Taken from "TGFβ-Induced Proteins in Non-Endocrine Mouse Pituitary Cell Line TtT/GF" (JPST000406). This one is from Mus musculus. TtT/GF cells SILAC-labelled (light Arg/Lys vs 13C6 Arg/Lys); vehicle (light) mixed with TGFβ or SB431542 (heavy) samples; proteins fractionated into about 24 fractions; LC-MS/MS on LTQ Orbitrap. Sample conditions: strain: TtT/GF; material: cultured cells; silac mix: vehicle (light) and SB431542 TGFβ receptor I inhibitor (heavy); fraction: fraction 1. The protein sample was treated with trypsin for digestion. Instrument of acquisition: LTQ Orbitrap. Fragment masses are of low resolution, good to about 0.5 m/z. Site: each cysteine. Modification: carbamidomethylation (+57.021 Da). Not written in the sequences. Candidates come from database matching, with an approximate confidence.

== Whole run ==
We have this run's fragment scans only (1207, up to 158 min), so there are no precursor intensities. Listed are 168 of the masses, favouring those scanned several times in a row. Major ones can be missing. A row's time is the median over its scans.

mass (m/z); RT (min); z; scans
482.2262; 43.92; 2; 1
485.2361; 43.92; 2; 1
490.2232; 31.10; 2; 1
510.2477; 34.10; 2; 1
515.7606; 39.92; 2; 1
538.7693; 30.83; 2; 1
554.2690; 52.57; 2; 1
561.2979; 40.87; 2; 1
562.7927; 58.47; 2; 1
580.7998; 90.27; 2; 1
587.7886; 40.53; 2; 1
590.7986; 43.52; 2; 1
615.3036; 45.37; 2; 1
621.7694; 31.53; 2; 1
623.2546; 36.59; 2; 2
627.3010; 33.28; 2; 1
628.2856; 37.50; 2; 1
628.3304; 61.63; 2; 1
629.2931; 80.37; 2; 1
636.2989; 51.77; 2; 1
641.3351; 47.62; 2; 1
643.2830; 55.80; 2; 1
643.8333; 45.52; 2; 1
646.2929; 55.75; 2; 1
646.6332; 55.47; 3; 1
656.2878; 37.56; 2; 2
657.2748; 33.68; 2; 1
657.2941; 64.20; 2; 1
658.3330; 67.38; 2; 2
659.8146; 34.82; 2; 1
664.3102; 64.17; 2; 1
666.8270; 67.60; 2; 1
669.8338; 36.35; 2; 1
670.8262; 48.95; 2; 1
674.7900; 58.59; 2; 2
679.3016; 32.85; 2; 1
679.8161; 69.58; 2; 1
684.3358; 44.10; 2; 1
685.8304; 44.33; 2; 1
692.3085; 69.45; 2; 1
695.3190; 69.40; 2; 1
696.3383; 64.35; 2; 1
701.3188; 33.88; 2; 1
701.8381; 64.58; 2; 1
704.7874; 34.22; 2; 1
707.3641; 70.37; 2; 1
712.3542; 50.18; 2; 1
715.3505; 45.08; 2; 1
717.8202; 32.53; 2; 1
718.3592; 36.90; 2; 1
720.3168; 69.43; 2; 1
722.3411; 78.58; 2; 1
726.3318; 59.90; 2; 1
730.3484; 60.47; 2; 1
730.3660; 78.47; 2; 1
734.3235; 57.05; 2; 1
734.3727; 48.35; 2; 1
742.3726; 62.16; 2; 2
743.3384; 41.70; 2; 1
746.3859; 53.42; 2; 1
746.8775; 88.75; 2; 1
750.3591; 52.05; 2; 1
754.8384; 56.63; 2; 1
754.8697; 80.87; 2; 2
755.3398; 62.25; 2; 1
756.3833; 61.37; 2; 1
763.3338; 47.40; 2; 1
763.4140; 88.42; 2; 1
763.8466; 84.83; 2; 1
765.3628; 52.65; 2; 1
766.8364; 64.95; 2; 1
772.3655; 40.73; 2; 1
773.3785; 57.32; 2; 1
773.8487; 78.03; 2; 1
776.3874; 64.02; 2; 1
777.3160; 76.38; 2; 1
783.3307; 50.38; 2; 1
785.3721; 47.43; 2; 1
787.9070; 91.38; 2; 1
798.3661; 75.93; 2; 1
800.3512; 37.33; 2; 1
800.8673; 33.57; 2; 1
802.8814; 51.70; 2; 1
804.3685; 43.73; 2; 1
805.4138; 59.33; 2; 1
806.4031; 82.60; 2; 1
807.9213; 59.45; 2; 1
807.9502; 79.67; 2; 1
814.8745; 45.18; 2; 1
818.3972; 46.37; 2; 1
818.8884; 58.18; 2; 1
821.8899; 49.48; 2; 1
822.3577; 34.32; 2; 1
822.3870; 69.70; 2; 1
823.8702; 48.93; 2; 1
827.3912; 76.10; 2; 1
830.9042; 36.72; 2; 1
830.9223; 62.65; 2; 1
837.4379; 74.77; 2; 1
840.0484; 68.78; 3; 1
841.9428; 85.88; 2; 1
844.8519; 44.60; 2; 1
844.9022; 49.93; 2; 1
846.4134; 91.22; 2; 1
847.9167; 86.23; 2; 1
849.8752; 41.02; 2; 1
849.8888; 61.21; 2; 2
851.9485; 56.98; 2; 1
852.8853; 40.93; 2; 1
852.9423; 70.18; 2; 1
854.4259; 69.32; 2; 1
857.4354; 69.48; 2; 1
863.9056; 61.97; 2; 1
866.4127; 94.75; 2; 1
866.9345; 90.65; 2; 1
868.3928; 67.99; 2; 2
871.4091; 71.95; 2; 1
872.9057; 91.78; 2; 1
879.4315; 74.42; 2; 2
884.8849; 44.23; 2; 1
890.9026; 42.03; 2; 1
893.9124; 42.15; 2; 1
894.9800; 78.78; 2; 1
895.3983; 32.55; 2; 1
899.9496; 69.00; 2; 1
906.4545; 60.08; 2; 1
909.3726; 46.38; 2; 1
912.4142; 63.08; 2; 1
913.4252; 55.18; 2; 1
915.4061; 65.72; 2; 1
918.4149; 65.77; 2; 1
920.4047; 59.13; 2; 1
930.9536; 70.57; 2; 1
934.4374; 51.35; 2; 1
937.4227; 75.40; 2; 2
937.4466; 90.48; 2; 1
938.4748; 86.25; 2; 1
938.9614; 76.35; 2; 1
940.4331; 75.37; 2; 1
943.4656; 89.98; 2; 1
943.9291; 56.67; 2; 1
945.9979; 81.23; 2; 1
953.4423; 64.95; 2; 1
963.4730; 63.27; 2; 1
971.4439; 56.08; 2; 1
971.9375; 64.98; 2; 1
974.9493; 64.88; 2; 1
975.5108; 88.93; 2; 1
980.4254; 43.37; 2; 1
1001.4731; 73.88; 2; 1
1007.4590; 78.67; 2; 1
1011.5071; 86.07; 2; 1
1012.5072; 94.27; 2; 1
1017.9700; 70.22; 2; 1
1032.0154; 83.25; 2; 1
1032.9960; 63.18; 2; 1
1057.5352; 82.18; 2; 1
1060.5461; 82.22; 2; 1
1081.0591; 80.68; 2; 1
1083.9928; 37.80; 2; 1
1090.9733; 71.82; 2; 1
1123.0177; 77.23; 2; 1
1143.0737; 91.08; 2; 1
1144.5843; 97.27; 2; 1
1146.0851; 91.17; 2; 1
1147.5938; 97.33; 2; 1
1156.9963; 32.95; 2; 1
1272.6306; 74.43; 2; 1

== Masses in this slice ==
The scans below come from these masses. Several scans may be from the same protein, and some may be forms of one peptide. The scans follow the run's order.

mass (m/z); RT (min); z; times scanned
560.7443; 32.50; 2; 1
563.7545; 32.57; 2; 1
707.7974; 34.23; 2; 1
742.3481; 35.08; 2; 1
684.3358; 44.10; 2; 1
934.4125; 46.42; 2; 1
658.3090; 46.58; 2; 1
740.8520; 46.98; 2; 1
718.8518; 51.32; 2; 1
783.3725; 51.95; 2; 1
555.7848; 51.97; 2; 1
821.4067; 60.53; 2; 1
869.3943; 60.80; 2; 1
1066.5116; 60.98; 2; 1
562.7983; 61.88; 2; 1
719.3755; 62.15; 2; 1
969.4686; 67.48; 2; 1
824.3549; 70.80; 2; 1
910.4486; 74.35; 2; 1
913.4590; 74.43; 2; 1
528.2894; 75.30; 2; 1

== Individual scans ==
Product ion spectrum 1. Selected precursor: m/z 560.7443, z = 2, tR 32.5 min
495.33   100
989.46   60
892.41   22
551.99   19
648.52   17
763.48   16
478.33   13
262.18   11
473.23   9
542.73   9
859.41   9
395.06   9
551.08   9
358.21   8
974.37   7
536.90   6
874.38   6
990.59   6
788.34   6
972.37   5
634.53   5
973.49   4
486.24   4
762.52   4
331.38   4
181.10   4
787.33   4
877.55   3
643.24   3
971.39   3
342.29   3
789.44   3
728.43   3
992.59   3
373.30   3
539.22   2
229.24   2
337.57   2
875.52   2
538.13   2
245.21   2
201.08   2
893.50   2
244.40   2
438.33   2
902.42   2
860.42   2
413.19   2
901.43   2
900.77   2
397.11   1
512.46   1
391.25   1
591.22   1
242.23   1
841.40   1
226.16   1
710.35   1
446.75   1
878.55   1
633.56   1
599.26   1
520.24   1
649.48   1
Ions assigned:
229.24  b2
245.21  y2-NH3
262.18  y2
358.21  b3
391.25  y3
473.23  b4
478.33  y4
495.33  y9++
551.99  precursor-H2O++
643.24  b6
648.52  y6
649.48  y6 iso1
763.48  y7
859.41  b8
860.42  b8 iso1
874.38  y8-H2O
892.41  y8
893.50  y8 iso1
971.39  y9-H2O
972.37  y9-NH3
974.37  b9
989.46  y9
990.59  y9 iso1
First choice: MPEDGLSEDK
Confidence in the match: secure
Alternatives: none
Source protein: Caldesmon 1 (Cald1, S4R1T7)

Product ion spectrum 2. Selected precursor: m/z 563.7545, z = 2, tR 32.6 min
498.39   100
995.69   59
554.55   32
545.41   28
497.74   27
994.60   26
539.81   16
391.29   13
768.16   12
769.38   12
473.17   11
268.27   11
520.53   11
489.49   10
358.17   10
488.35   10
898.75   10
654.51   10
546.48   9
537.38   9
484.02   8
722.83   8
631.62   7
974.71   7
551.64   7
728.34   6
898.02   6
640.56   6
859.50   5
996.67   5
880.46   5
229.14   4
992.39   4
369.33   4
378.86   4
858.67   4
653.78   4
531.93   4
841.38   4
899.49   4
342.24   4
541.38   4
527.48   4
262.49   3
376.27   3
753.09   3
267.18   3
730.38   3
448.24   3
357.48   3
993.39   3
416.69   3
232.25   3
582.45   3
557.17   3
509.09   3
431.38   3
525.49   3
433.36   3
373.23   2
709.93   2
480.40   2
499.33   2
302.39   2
Against scan 1, the neutral mass is about 6.02 Da heavier. The peaks in common include that scan's b2, b3, b4 and b8. Shifted by that mass, divided by the ion's charge: that scan's y2 to 268.27, y6 to 654.51, y8 to 898.75, y9 to 995.69, y9++ to 498.39.
Ions assigned:
229.14  b2
268.27  y2
358.17  b3
473.17  b4
489.49  y9-H2O++
498.39  y9++
554.55  precursor-H2O++
654.51  y6
730.38  b7
841.38  b8-H2O
859.50  b8
880.46  y8-H2O
898.75  y8
995.69  y9
996.67  y9 iso1
First choice: MPEDGLSEDK[Label:13C(6)]
Confidence in the match: secure
Alternatives: none
Source protein: Caldesmon 1 (Cald1, S4R1T7)

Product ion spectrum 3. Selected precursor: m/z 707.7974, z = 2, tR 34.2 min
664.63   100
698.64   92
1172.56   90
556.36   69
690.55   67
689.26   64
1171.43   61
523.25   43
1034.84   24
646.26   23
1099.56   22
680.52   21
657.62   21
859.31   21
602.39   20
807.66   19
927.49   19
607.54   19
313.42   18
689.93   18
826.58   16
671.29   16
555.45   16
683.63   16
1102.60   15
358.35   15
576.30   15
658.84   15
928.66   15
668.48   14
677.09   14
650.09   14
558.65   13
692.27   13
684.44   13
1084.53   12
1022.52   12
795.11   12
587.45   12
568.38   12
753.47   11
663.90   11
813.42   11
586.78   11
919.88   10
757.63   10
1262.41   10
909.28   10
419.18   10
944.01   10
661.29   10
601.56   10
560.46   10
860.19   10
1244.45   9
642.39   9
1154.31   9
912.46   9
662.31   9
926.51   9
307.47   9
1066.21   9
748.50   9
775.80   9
Ions assigned:
313.42  y2
358.35  b3
556.36  y4
602.39  b5
698.64  precursor-H2O++
813.42  y6
859.31  b7
860.19  b7 iso1
1084.53  b9-H2O
1102.60  b9
1172.56  y9
1262.41  b10
First choice: IEDEDEQGWCK[Label:13C(6)]
Confidence in the match: secure
Alternatives: none
Source protein: Protein kinase C and casein kinase substrate in neurons protein 2 (Pacsin2, Q9WVE8)

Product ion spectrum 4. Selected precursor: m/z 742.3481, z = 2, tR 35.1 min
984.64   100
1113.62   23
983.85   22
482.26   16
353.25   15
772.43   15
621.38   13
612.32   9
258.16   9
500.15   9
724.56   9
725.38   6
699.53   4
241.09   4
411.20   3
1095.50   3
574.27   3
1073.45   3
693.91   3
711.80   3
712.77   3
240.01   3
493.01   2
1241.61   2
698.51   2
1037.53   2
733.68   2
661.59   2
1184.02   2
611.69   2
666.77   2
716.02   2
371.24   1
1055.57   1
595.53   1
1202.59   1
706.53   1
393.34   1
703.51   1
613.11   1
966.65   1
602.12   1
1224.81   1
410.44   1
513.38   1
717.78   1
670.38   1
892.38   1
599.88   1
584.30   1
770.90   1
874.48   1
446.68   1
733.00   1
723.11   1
Ions assigned:
353.25  b3-H2O
411.20  y3
482.26  b4-H2O
493.01  y8++
500.15  b4
574.27  y4
612.32  y10-H2O++
621.38  y10++
772.43  y6
984.64  y8
1073.45  b9
1095.50  y9-H2O
1113.62  y9
1241.61  y10
First choice: EIQEPDPTYEEK[Label:13C(6)]
Confidence in the match: secure
Alternatives: none
Source protein: SWI/SNF-related matrix-associated actin-dependent regulator of chromatin subfamily A member 5 (Smarca5, Q91ZW3)

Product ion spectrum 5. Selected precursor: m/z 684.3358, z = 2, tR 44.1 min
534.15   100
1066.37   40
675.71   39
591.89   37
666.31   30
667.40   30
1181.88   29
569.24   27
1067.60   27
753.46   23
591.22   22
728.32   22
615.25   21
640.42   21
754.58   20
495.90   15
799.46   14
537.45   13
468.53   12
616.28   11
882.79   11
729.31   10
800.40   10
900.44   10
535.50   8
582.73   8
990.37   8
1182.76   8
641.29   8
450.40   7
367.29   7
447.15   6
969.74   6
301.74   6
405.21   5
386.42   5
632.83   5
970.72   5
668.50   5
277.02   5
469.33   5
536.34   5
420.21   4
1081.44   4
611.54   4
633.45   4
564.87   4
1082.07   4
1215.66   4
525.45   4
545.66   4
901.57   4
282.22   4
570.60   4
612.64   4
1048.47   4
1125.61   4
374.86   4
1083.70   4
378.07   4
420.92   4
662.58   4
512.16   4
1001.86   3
Ions assigned:
367.29  y3
450.40  y4-H2O
468.53  y4
534.15  y10++
569.24  y5
591.22  y11++
615.25  b6
616.28  b6 iso1
640.42  y6
641.29  y6 iso1
675.71  precursor-H2O++
728.32  b7
729.31  b7 iso1
753.46  y7
799.46  b8
900.44  b9
901.57  b9 iso1
969.74  y9
1048.47  y10-H2O
1066.37  y10
1181.88  y11
1182.76  y11 iso1
1215.66  b12
First choice: GEDPSELATTVDK[Label:13C(6)]
Confidence in the match: secure
Alternatives: none
Source protein: LEM domain-containing protein 2 (Lemd2, Q6DVA0)

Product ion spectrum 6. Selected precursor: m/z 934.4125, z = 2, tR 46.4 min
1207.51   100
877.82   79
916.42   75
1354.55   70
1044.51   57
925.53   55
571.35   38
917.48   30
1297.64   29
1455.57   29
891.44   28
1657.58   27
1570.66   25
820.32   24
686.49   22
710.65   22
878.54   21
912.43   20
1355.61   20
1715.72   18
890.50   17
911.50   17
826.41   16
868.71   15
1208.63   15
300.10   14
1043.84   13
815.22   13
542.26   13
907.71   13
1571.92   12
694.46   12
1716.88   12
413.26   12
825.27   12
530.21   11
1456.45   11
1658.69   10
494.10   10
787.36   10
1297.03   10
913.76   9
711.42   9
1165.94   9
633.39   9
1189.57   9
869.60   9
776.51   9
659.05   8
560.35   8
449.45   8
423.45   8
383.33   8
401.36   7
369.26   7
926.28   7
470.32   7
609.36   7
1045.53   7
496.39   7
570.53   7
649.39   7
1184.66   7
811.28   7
Ions assigned:
369.26  y3
413.26  b4
470.32  y4
496.39  b5-H2O
571.35  y5
633.39  a6
686.49  y6
820.32  y14-H2O++
877.82  y15++
911.50  y8-H2O or a8
912.43  y8-NH3
925.53  precursor-H2O++
1044.51  y9
1045.53  y9 iso1
1189.57  y10-H2O
1207.51  y10
1208.63  y10 iso1
1297.64  b11
1354.55  y11
1355.61  y11 iso1
1455.57  y12
1456.45  y12 iso1
1570.66  y13
1657.58  y14
1658.69  y14 iso1
1715.72  b15
1716.88  b15 iso1
First choice: IPSDTFYDNEDTTTDK[Label:13C(6)]
Confidence in the match: secure
Alternatives: none
Source protein: Dystroglycan 1 (Dag1, Q62165)

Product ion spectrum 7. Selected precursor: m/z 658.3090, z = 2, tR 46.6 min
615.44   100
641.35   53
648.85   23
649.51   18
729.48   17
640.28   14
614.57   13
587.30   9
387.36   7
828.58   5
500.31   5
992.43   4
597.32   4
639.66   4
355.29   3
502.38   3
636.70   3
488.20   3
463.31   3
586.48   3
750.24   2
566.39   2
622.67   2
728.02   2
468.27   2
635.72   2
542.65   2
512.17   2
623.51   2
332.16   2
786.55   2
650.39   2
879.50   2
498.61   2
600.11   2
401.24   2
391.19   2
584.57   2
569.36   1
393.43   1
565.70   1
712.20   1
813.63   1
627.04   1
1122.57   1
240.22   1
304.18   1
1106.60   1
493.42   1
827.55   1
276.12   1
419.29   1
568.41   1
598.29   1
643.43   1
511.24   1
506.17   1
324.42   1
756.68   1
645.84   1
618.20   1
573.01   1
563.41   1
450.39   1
Ions assigned:
488.20  b5
566.39  y5
587.30  b6
648.85  precursor-H2O++
729.48  y6
750.24  b7
828.58  y7
992.43  b9
First choice: DADDAVYELNGK[Label:13C(6)]
Confidence in the match: secure
Alternatives: none
Source protein: Serine/arginine-rich splicing factor 4 (Srsf4, Q8VE97)

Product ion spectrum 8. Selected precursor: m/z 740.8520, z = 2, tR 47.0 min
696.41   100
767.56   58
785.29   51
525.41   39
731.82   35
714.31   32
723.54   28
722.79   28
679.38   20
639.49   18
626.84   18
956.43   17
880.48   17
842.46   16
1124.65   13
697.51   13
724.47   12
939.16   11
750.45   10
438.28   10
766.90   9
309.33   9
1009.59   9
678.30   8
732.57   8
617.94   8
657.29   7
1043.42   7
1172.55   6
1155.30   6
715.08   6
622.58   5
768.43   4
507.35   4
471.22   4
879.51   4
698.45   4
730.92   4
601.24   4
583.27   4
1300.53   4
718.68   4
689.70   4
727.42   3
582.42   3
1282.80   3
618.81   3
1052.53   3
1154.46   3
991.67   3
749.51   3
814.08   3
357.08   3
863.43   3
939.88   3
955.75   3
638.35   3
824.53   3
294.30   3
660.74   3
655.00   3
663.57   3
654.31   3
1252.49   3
Ions assigned:
309.33  y2
357.08  b3
438.28  y3
507.35  y4-H2O
525.41  y4
583.27  b5-H2O
601.24  b5
626.84  y11++
639.49  y5
678.30  y6-H2O
679.38  y6-NH3
696.41  y6
697.51  y6 iso1
714.31  b6
731.82  precursor-H2O++
749.51  y7-H2O
750.45  y7-NH3
767.56  y7
785.29  b7
824.53  b8-H2O
842.46  b8
863.43  y8-NH3
880.48  y8
956.43  b9
991.67  y9-H2O
1009.59  y9
1043.42  b10
1124.65  y10
1154.46  b11-H2O
1172.55  b11
1300.53  b12
First choice: DLQDELAGNSEQR[Label:13C(6)]
Confidence in the match: secure
Alternatives: none
Source protein: Structural maintenance of chromosomes protein 3 (Smc3, Q9CW03)

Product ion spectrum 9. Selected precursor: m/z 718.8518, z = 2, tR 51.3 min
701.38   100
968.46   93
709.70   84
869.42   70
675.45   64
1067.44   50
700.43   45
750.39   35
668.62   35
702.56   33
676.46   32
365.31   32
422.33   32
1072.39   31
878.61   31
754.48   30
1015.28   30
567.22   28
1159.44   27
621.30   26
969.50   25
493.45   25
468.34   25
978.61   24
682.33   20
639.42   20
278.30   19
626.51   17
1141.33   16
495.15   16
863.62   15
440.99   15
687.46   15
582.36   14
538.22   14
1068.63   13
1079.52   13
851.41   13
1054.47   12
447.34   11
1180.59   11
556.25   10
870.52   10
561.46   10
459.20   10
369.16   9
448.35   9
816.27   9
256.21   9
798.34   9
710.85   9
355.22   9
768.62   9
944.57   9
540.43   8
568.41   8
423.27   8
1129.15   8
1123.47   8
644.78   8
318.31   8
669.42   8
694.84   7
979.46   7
Ions assigned:
278.30  y2
365.31  y3
422.33  y4
423.27  y4 iso1
459.20  b4
493.45  y5
540.43  y10++
556.25  b5-H2O
621.30  y6
687.46  b6
709.70  precursor-H2O++
750.39  y7
798.34  b7-H2O
816.27  b7
863.62  y8
944.57  b8
978.61  y9
979.46  y9 iso1
1015.28  b9
1054.47  b10-H2O
1072.39  b10
1079.52  y10
1159.44  b11
First choice: EDLTDLEQAGSPR[Label:13C(6)]
Confidence in the match: secure
Alternatives: none
Source protein: Golgi-specific brefeldin A-resistance guanine nucleotide exchange factor 1 (Gbf1, Q6DFZ1)

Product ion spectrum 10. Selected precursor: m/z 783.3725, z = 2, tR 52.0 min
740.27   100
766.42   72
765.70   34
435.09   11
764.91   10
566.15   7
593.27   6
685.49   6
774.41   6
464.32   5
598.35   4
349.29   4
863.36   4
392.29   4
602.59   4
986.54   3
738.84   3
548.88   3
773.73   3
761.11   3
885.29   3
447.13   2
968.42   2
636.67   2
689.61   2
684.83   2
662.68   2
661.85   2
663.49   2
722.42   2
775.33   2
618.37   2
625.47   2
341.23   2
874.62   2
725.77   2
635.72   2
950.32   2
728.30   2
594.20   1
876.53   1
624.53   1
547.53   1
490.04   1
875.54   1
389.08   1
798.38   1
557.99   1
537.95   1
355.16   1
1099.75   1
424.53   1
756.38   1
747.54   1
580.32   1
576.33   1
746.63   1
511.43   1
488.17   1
Ions assigned:
435.09  y8-NH3++
598.35  y5
685.49  y6
774.41  precursor-H2O++
863.36  b8-H2O
986.54  y9
First choice: DYSTLTSLSSQDSR[Label:13C(6)]
Confidence in the match: probable
Alternatives: none
Source protein: Isoform 2 of Integrin beta-4 (Itgb4, A2A863-2) (or a close relative)

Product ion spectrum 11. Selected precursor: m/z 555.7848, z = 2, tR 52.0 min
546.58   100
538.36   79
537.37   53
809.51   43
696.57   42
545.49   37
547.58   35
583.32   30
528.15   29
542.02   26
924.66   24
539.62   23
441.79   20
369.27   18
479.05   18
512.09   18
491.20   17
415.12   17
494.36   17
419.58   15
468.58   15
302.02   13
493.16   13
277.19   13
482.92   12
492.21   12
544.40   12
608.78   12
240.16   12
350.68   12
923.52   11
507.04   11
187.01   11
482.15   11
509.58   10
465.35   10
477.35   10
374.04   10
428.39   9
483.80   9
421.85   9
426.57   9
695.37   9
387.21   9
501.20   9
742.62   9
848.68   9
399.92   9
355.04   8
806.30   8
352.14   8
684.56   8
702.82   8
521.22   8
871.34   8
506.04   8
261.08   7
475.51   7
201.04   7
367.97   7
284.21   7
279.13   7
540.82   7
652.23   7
Ions assigned:
187.01  b2
240.16  y2
284.21  b3-H2O
302.02  b3
369.27  y3
387.21  a4
415.12  b4
528.15  b5
546.58  precursor-H2O++
583.32  y5
696.57  y6
809.51  y7
871.34  b8
924.66  y8
First choice: DADLLDVESK[Label:13C(6)]
Confidence in the match: secure
Alternatives: none
Source protein: Pleckstrin homology-like domain family B member 2 (Phldb2, Q8K1N2)

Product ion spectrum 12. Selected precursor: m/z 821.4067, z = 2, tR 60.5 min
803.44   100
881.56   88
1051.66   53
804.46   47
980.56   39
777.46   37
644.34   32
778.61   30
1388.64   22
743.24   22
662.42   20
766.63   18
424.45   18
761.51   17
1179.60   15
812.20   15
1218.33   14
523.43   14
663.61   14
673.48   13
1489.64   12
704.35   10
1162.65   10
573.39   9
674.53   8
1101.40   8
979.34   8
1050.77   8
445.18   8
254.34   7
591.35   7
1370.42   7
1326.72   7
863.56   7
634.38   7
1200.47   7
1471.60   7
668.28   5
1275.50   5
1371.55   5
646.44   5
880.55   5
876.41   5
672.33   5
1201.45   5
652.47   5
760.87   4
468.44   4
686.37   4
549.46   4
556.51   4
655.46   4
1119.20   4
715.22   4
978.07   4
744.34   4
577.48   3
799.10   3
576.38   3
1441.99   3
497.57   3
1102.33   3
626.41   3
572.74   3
Ions assigned:
254.34  y2
424.45  y4
445.18  b4-H2O
523.43  y5
573.39  b5-H2O
591.35  b5
644.34  b6-H2O
652.47  y6
662.42  b6
743.24  b7-H2O
761.51  b7
766.63  y7
812.20  precursor-H2O++
863.56  y8-H2O
876.41  b8
881.56  y8
980.56  y9
1051.66  y10
1101.40  b10-H2O
1102.33  b10-H2O iso1
1162.65  y11-NH3
1179.60  y11
1200.47  b11-H2O
1275.50  b12
1326.72  y12
1388.64  b13
1441.99  y13
1471.60  b14-H2O
1489.64  b14
First choice: EADFQAVDNEVGLTK[Label:13C(6)]
Confidence in the match: secure
Alternatives: none
Source protein: STE20-like serine/threonine-protein kinase (Slk, O54988)

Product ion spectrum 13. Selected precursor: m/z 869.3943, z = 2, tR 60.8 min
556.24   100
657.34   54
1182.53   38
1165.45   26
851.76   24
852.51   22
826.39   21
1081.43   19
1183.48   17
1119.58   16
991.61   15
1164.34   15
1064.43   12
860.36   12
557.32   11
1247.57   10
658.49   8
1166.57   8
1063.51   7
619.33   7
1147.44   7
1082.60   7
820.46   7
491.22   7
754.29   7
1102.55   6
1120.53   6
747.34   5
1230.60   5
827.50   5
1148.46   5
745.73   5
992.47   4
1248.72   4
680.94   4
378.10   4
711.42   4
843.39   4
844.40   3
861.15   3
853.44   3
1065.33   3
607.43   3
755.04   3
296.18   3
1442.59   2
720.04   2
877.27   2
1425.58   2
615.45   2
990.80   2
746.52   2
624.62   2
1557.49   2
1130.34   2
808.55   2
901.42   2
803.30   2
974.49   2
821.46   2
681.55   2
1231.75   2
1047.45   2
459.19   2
Ions assigned:
296.18  y2
378.10  b3
459.19  y3
491.22  b4
556.24  y4
557.32  y4 iso1
619.33  b5
657.34  y5
658.49  y5 iso1
680.94  y11++
747.34  b6
754.29  y12++
820.46  y6
821.46  y6 iso1
843.39  b7-H2O
901.42  b8-NH3
974.49  y8-NH3
991.61  y8
992.47  y8 iso1
1063.51  b9-H2O
1064.43  b9-NH3
1065.33  b9-NH3 iso1
1081.43  b9
1082.60  b9 iso1
1102.55  y9-NH3
1119.58  y9
1120.53  y9 iso1
1165.45  b10-NH3
1166.57  b10-NH3 iso1
1182.53  b10
1183.48  b10 iso1
1230.60  y10-NH3
1231.75  y10-NH3 iso1
1247.57  y10
1248.72  y10 iso1
1425.58  b12-NH3
1442.59  b12
First choice: DDFLQQNGYTPYDR[Label:13C(6)]
Confidence in the match: secure
Alternatives: none
Source protein: V-type proton ATPase catalytic subunit A (Atp6v1a, P50516)

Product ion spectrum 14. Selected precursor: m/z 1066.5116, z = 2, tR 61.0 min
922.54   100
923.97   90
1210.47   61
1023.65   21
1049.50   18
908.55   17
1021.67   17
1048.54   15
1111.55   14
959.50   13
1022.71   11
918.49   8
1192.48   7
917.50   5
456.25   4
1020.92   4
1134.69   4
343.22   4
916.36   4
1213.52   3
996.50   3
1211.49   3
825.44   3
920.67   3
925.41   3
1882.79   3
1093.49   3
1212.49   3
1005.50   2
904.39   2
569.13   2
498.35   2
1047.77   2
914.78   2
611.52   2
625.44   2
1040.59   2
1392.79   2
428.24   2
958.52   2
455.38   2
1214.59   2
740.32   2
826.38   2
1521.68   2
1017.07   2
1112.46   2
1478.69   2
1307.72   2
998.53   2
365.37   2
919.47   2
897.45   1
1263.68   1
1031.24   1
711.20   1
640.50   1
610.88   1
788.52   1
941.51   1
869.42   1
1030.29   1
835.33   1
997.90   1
Ions assigned:
611.52  b6
825.44  y8
826.38  y8 iso1
869.42  b8
922.54  y9
923.97  y17++
959.50  y18++
1021.67  y10
1022.71  y10 iso1
1093.49  b10-H2O
1111.55  b10
1112.46  b10 iso1
1134.69  y11
1192.48  b11-H2O
1210.47  b11
1211.49  b11 iso1
1307.72  b12
1392.79  y13
1478.69  b14
1882.79  b18
First choice: DVAPPMEEEIVPGNDTTSPK[Label:13C(6)]
Confidence in the match: secure
Alternatives: none
Source protein: Microtubule-associated protein 4 (Map4, P27546)

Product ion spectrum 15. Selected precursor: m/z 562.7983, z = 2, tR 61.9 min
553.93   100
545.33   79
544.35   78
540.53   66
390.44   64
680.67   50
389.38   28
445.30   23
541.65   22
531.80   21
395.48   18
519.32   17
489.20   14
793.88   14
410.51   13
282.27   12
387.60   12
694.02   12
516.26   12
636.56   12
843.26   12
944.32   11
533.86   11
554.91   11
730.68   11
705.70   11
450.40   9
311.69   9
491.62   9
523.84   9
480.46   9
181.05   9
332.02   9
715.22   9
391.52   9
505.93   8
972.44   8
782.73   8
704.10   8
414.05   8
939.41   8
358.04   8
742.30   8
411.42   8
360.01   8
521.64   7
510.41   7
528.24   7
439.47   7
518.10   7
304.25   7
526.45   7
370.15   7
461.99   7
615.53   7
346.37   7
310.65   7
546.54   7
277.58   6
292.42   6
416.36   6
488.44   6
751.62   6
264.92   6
Ions assigned:
181.05  y1
282.27  y2
304.25  a3
332.02  b3 or y6-H2O++
395.48  y3
445.30  b4
461.99  y8++
510.41  y4
540.53  b5-H2O
541.65  b5-H2O iso1
553.93  precursor-H2O++
615.53  b6
680.67  y6
First choice: SDELLGDLTR[Label:13C(6)]
Confidence in the match: secure
Alternatives: none
Source protein: Pleckstrin homology-like domain family B member 2 (Phldb2, Q8K1N2)

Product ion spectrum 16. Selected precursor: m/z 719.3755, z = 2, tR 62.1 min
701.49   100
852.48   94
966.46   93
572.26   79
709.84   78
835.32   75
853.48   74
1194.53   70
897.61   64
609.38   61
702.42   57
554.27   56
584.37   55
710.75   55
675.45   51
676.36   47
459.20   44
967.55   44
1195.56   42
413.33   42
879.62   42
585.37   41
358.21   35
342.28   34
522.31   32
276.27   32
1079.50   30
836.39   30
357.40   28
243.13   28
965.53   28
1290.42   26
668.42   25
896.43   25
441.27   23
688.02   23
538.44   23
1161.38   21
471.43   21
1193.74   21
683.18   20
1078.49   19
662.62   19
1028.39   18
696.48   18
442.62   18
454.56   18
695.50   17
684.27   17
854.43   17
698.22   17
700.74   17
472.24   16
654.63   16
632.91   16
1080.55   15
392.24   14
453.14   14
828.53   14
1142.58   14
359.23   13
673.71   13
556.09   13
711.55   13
Ions assigned:
357.40  y3
413.33  b4
441.27  y4-NH3
662.62  y6
1193.74  y12
First choice: EDAPATK[Label:13C(6)]GGFTFGK[Label:13C(6)]
Confidence in the match: outside chance
Alternatives: ELDNLQYRKMK - outside chance
Source protein: Nuclear pore complex protein Nup153 (Nup153, E9Q3G8), if the peptide is right

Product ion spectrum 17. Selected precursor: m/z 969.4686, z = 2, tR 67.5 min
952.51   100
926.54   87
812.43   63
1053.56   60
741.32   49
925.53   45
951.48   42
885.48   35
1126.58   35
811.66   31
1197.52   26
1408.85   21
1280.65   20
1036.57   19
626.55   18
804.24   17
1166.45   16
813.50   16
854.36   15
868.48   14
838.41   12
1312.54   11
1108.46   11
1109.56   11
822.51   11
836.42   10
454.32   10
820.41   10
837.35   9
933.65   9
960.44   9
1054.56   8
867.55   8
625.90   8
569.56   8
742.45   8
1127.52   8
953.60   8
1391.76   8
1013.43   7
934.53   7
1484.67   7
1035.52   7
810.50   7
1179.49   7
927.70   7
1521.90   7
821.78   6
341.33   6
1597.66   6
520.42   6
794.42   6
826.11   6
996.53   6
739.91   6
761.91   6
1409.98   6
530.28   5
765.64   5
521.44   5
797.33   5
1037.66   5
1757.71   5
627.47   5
Ions assigned:
341.33  y2
454.32  y3
530.28  b5
741.32  y6
742.45  y6 iso1
794.42  y7-H2O
812.43  y7
813.50  y7 iso1
826.11  y14++
867.55  y15-H2O++ or b8-H2O
868.48  b8-NH3
885.48  b8
925.53  y8
960.44  precursor-H2O++
996.53  b9-NH3
1013.43  b9
1035.52  y9-H2O
1036.57  y9-NH3
1037.66  y9-NH3 iso1
1053.56  y9
1054.56  y9 iso1
1108.46  b10-H2O
1126.58  b10
1127.52  b10 iso1
1166.45  y10
1179.49  b11-H2O
1197.52  b11
1280.65  y11
1312.54  b12
1391.76  y12-NH3
1408.85  y12
1409.98  y12 iso1
1484.67  b14
1521.90  y13
1597.66  b15
1757.71  b16
First choice: DATEIQNIQIADGDICR[Label:13C(6)]
Confidence in the match: secure
Alternatives: none
Source protein: Vacuolar protein sorting-associated protein 26C (Vps26c, O35075)

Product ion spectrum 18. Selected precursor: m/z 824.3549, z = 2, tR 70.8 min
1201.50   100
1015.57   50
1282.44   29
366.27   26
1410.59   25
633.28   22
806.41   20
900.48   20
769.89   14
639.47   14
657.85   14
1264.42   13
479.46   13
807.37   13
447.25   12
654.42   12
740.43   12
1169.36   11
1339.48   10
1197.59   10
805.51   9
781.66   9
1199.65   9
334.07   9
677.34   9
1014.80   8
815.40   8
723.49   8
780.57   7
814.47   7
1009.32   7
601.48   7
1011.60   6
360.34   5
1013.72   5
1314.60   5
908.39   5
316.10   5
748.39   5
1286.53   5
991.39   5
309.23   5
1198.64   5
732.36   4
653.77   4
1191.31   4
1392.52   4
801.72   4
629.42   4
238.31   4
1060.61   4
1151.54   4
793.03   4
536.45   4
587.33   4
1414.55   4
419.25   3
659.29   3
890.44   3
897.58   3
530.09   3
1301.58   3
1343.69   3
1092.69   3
Ions assigned:
238.31  y2
309.23  y3
316.10  b3-H2O
334.07  b3
366.27  y4
419.25  a4
447.25  b4
479.46  y5
601.48  y10++
633.28  b5
639.47  y6
657.85  y11++
740.43  y7
748.39  b6
815.40  precursor-H2O++
890.44  b7-H2O
900.48  y8
908.39  b7
991.39  b8-H2O
1009.32  b8
1015.57  y9
1151.54  b9-H2O
1169.36  b9
1201.50  y10
1264.42  b10-H2O
1282.44  b10
1314.60  y11
1339.48  b11
1392.52  b12-H2O
1410.59  b12
First choice: DSMIWDCTCIGAGR[Label:13C(6)]
Confidence in the match: secure
Alternatives: none
Source protein: Fibronectin (Fn1, P11276)

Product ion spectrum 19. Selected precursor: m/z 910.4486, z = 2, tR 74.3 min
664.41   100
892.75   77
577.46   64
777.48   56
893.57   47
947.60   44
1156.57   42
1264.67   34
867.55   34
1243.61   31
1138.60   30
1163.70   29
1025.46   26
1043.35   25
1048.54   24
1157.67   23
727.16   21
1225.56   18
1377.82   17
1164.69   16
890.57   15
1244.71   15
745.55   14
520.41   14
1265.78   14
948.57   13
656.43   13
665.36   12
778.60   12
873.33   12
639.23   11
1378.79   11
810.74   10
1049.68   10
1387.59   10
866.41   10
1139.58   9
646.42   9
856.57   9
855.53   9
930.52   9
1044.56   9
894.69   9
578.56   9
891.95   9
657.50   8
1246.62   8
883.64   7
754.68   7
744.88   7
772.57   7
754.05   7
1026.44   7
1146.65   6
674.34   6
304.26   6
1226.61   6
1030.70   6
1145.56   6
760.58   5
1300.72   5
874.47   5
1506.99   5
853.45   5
Ions assigned:
304.26  y2
520.41  y4
577.46  y5
578.56  y5 iso1
646.42  y6-H2O
664.41  y6
665.36  y6 iso1
744.88  y14-H2O++
754.05  y14++
760.58  y7-NH3
772.57  b7
777.48  y7
778.60  y7 iso1
810.74  y15++
855.53  b8-H2O
890.57  y8
930.52  b9
947.60  y9
948.57  y9 iso1
1030.70  y10-H2O
1048.54  y10
1049.68  y10 iso1
1145.56  y11-H2O
1146.65  y11-NH3
1156.57  b11
1157.67  b11 iso1
1163.70  y11
1164.69  y11 iso1
1243.61  b12
1244.71  b12 iso1
1246.62  y12-H2O
1264.67  y12
1265.78  y12 iso1
1300.72  b13
1377.82  y13
1378.79  y13 iso1
1506.99  y14
First choice: EALELTDTGLLSGSEER
Confidence in the match: secure
Alternatives: none
Source protein: Cytoplasmic dynein 1 heavy chain 1 (Dync1h1, Q9JHU4)

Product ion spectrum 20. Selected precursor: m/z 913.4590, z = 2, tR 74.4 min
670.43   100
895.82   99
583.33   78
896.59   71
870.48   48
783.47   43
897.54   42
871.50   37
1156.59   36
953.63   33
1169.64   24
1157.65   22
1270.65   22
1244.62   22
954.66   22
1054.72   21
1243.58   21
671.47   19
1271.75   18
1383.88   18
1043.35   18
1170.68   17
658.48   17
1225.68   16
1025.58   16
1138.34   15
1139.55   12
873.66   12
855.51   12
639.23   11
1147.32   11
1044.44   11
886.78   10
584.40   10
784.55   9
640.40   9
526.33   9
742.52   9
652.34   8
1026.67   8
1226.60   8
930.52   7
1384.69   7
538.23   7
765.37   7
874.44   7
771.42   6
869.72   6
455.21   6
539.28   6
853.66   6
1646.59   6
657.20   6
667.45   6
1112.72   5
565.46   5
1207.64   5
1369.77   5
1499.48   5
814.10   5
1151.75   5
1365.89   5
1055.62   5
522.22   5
Compared with scan 19, this peptide measures about 6.02 Da heavier. The peaks in common include that scan's b9, b11 and b12. Shifted by that mass: that scan's y4 to 526.33, y5 to 583.33, y6 to 670.43, y7 to 783.47, y8 to 896.59.
Ions assigned:
526.33  y4
538.23  b5-H2O
565.46  y5-H2O
583.33  y5
584.40  y5 iso1
639.23  b6-H2O
652.34  y6-H2O
670.43  y6
671.47  y6 iso1
765.37  y7-H2O
783.47  y7
784.55  y7 iso1
855.51  b8-H2O
873.66  b8
896.59  y8
897.54  y8 iso1
930.52  b9
953.63  y9
954.66  y9 iso1
1025.58  b10-H2O
1026.67  b10-H2O iso1
1043.35  b10
1044.44  b10 iso1
1054.72  y10
1055.62  y10 iso1
1151.75  y11-H2O
1156.59  b11
1157.65  b11 iso1
1169.64  y11
1170.68  y11 iso1
1225.68  b12-H2O
1226.60  b12-H2O iso1
1243.58  b12
1270.65  y12
1271.75  y12 iso1
1365.89  y13-H2O
1369.77  b14-H2O
1383.88  y13
1384.69  y13 iso1
First choice: EALELTDTGLLSGSEER[Label:13C(6)]
Confidence in the match: secure
Alternatives: none
Source protein: Cytoplasmic dynein 1 heavy chain 1 (Dync1h1, Q9JHU4)

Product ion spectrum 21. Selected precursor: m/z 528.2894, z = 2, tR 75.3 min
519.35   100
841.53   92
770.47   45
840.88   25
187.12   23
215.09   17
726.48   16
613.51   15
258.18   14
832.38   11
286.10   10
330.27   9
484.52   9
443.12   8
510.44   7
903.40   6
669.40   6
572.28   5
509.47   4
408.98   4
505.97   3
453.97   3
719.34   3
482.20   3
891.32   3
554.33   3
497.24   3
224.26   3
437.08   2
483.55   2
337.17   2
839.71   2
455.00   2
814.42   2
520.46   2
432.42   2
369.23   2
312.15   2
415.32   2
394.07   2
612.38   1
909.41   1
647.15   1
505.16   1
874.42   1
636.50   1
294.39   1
Ions assigned:
187.12  a2
215.09  b2
224.26  y2
330.27  b3
337.17  y3
443.12  b4
484.52  y4
519.35  precursor-H2O++
554.33  b5-H2O
572.28  b5
613.51  y5
719.34  b6
726.48  y6
832.38  b7
841.53  y7
903.40  b8
First choice: DVDLEFLAK[Label:13C(6)]
Confidence in the match: secure
Alternatives: none
Source protein: Transitional endoplasmic reticulum ATPase (Vcp, Q01853)

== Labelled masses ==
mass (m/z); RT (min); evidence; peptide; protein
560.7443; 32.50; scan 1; MPEDGLSEDK; Cald1
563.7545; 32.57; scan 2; MPEDGLSEDK[Label:13C(6)]; Cald1
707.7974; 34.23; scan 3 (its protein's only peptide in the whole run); IEDEDEQGWCK[Label:13C(6)]; Pacsin2 (rests on one peptide)
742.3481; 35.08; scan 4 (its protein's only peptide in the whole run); EIQEPDPTYEEK[Label:13C(6)]; Smarca5 (rests on one peptide)
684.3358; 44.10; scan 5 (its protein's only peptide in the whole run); GEDPSELATTVDK[Label:13C(6)]; Lemd2 (rests on one peptide)
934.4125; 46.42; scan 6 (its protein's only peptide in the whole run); IPSDTFYDNEDTTTDK[Label:13C(6)]; Dag1 (rests on one peptide)
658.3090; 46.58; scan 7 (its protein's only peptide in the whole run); DADDAVYELNGK[Label:13C(6)]; Srsf4 (rests on one peptide)
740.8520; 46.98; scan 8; DLQDELAGNSEQR[Label:13C(6)]; Smc3
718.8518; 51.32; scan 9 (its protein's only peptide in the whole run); EDLTDLEQAGSPR[Label:13C(6)]; Gbf1 (rests on one peptide)
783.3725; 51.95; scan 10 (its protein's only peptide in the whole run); DYSTLTSLSSQDSR[Label:13C(6)]; Itgb4 (or a close relative) (rests on one peptide)
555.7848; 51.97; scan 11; DADLLDVESK[Label:13C(6)]; Phldb2
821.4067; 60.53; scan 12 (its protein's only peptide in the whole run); EADFQAVDNEVGLTK[Label:13C(6)]; Slk (rests on one peptide)
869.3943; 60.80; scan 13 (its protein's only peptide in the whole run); DDFLQQNGYTPYDR[Label:13C(6)]; Atp6v1a (rests on one peptide)
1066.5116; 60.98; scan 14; DVAPPMEEEIVPGNDTTSPK[Label:13C(6)]; Map4
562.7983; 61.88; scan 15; SDELLGDLTR[Label:13C(6)]; Phldb2
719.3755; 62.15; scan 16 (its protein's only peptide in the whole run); EDAPATK[Label:13C(6)]GGFTFGK[Label:13C(6)] (only a guess); Nup153, if the peptide is right (rests on one peptide)
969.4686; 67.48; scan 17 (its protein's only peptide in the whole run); DATEIQNIQIADGDICR[Label:13C(6)]; Vps26c (rests on one peptide)
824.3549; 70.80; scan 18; DSMIWDCTCIGAGR[Label:13C(6)]; Fn1
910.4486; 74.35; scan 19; EALELTDTGLLSGSEER; Dync1h1
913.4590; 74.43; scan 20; EALELTDTGLLSGSEER[Label:13C(6)]; Dync1h1
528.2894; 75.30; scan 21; DVDLEFLAK[Label:13C(6)]; Vcp

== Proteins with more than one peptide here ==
- Scans 11 and 15: 2 peptides of Pleckstrin homology-like domain family B member 2 (Phldb2, Q8K1N2). These scans cover residues 536-545 and 707-716 of its 1249 residues.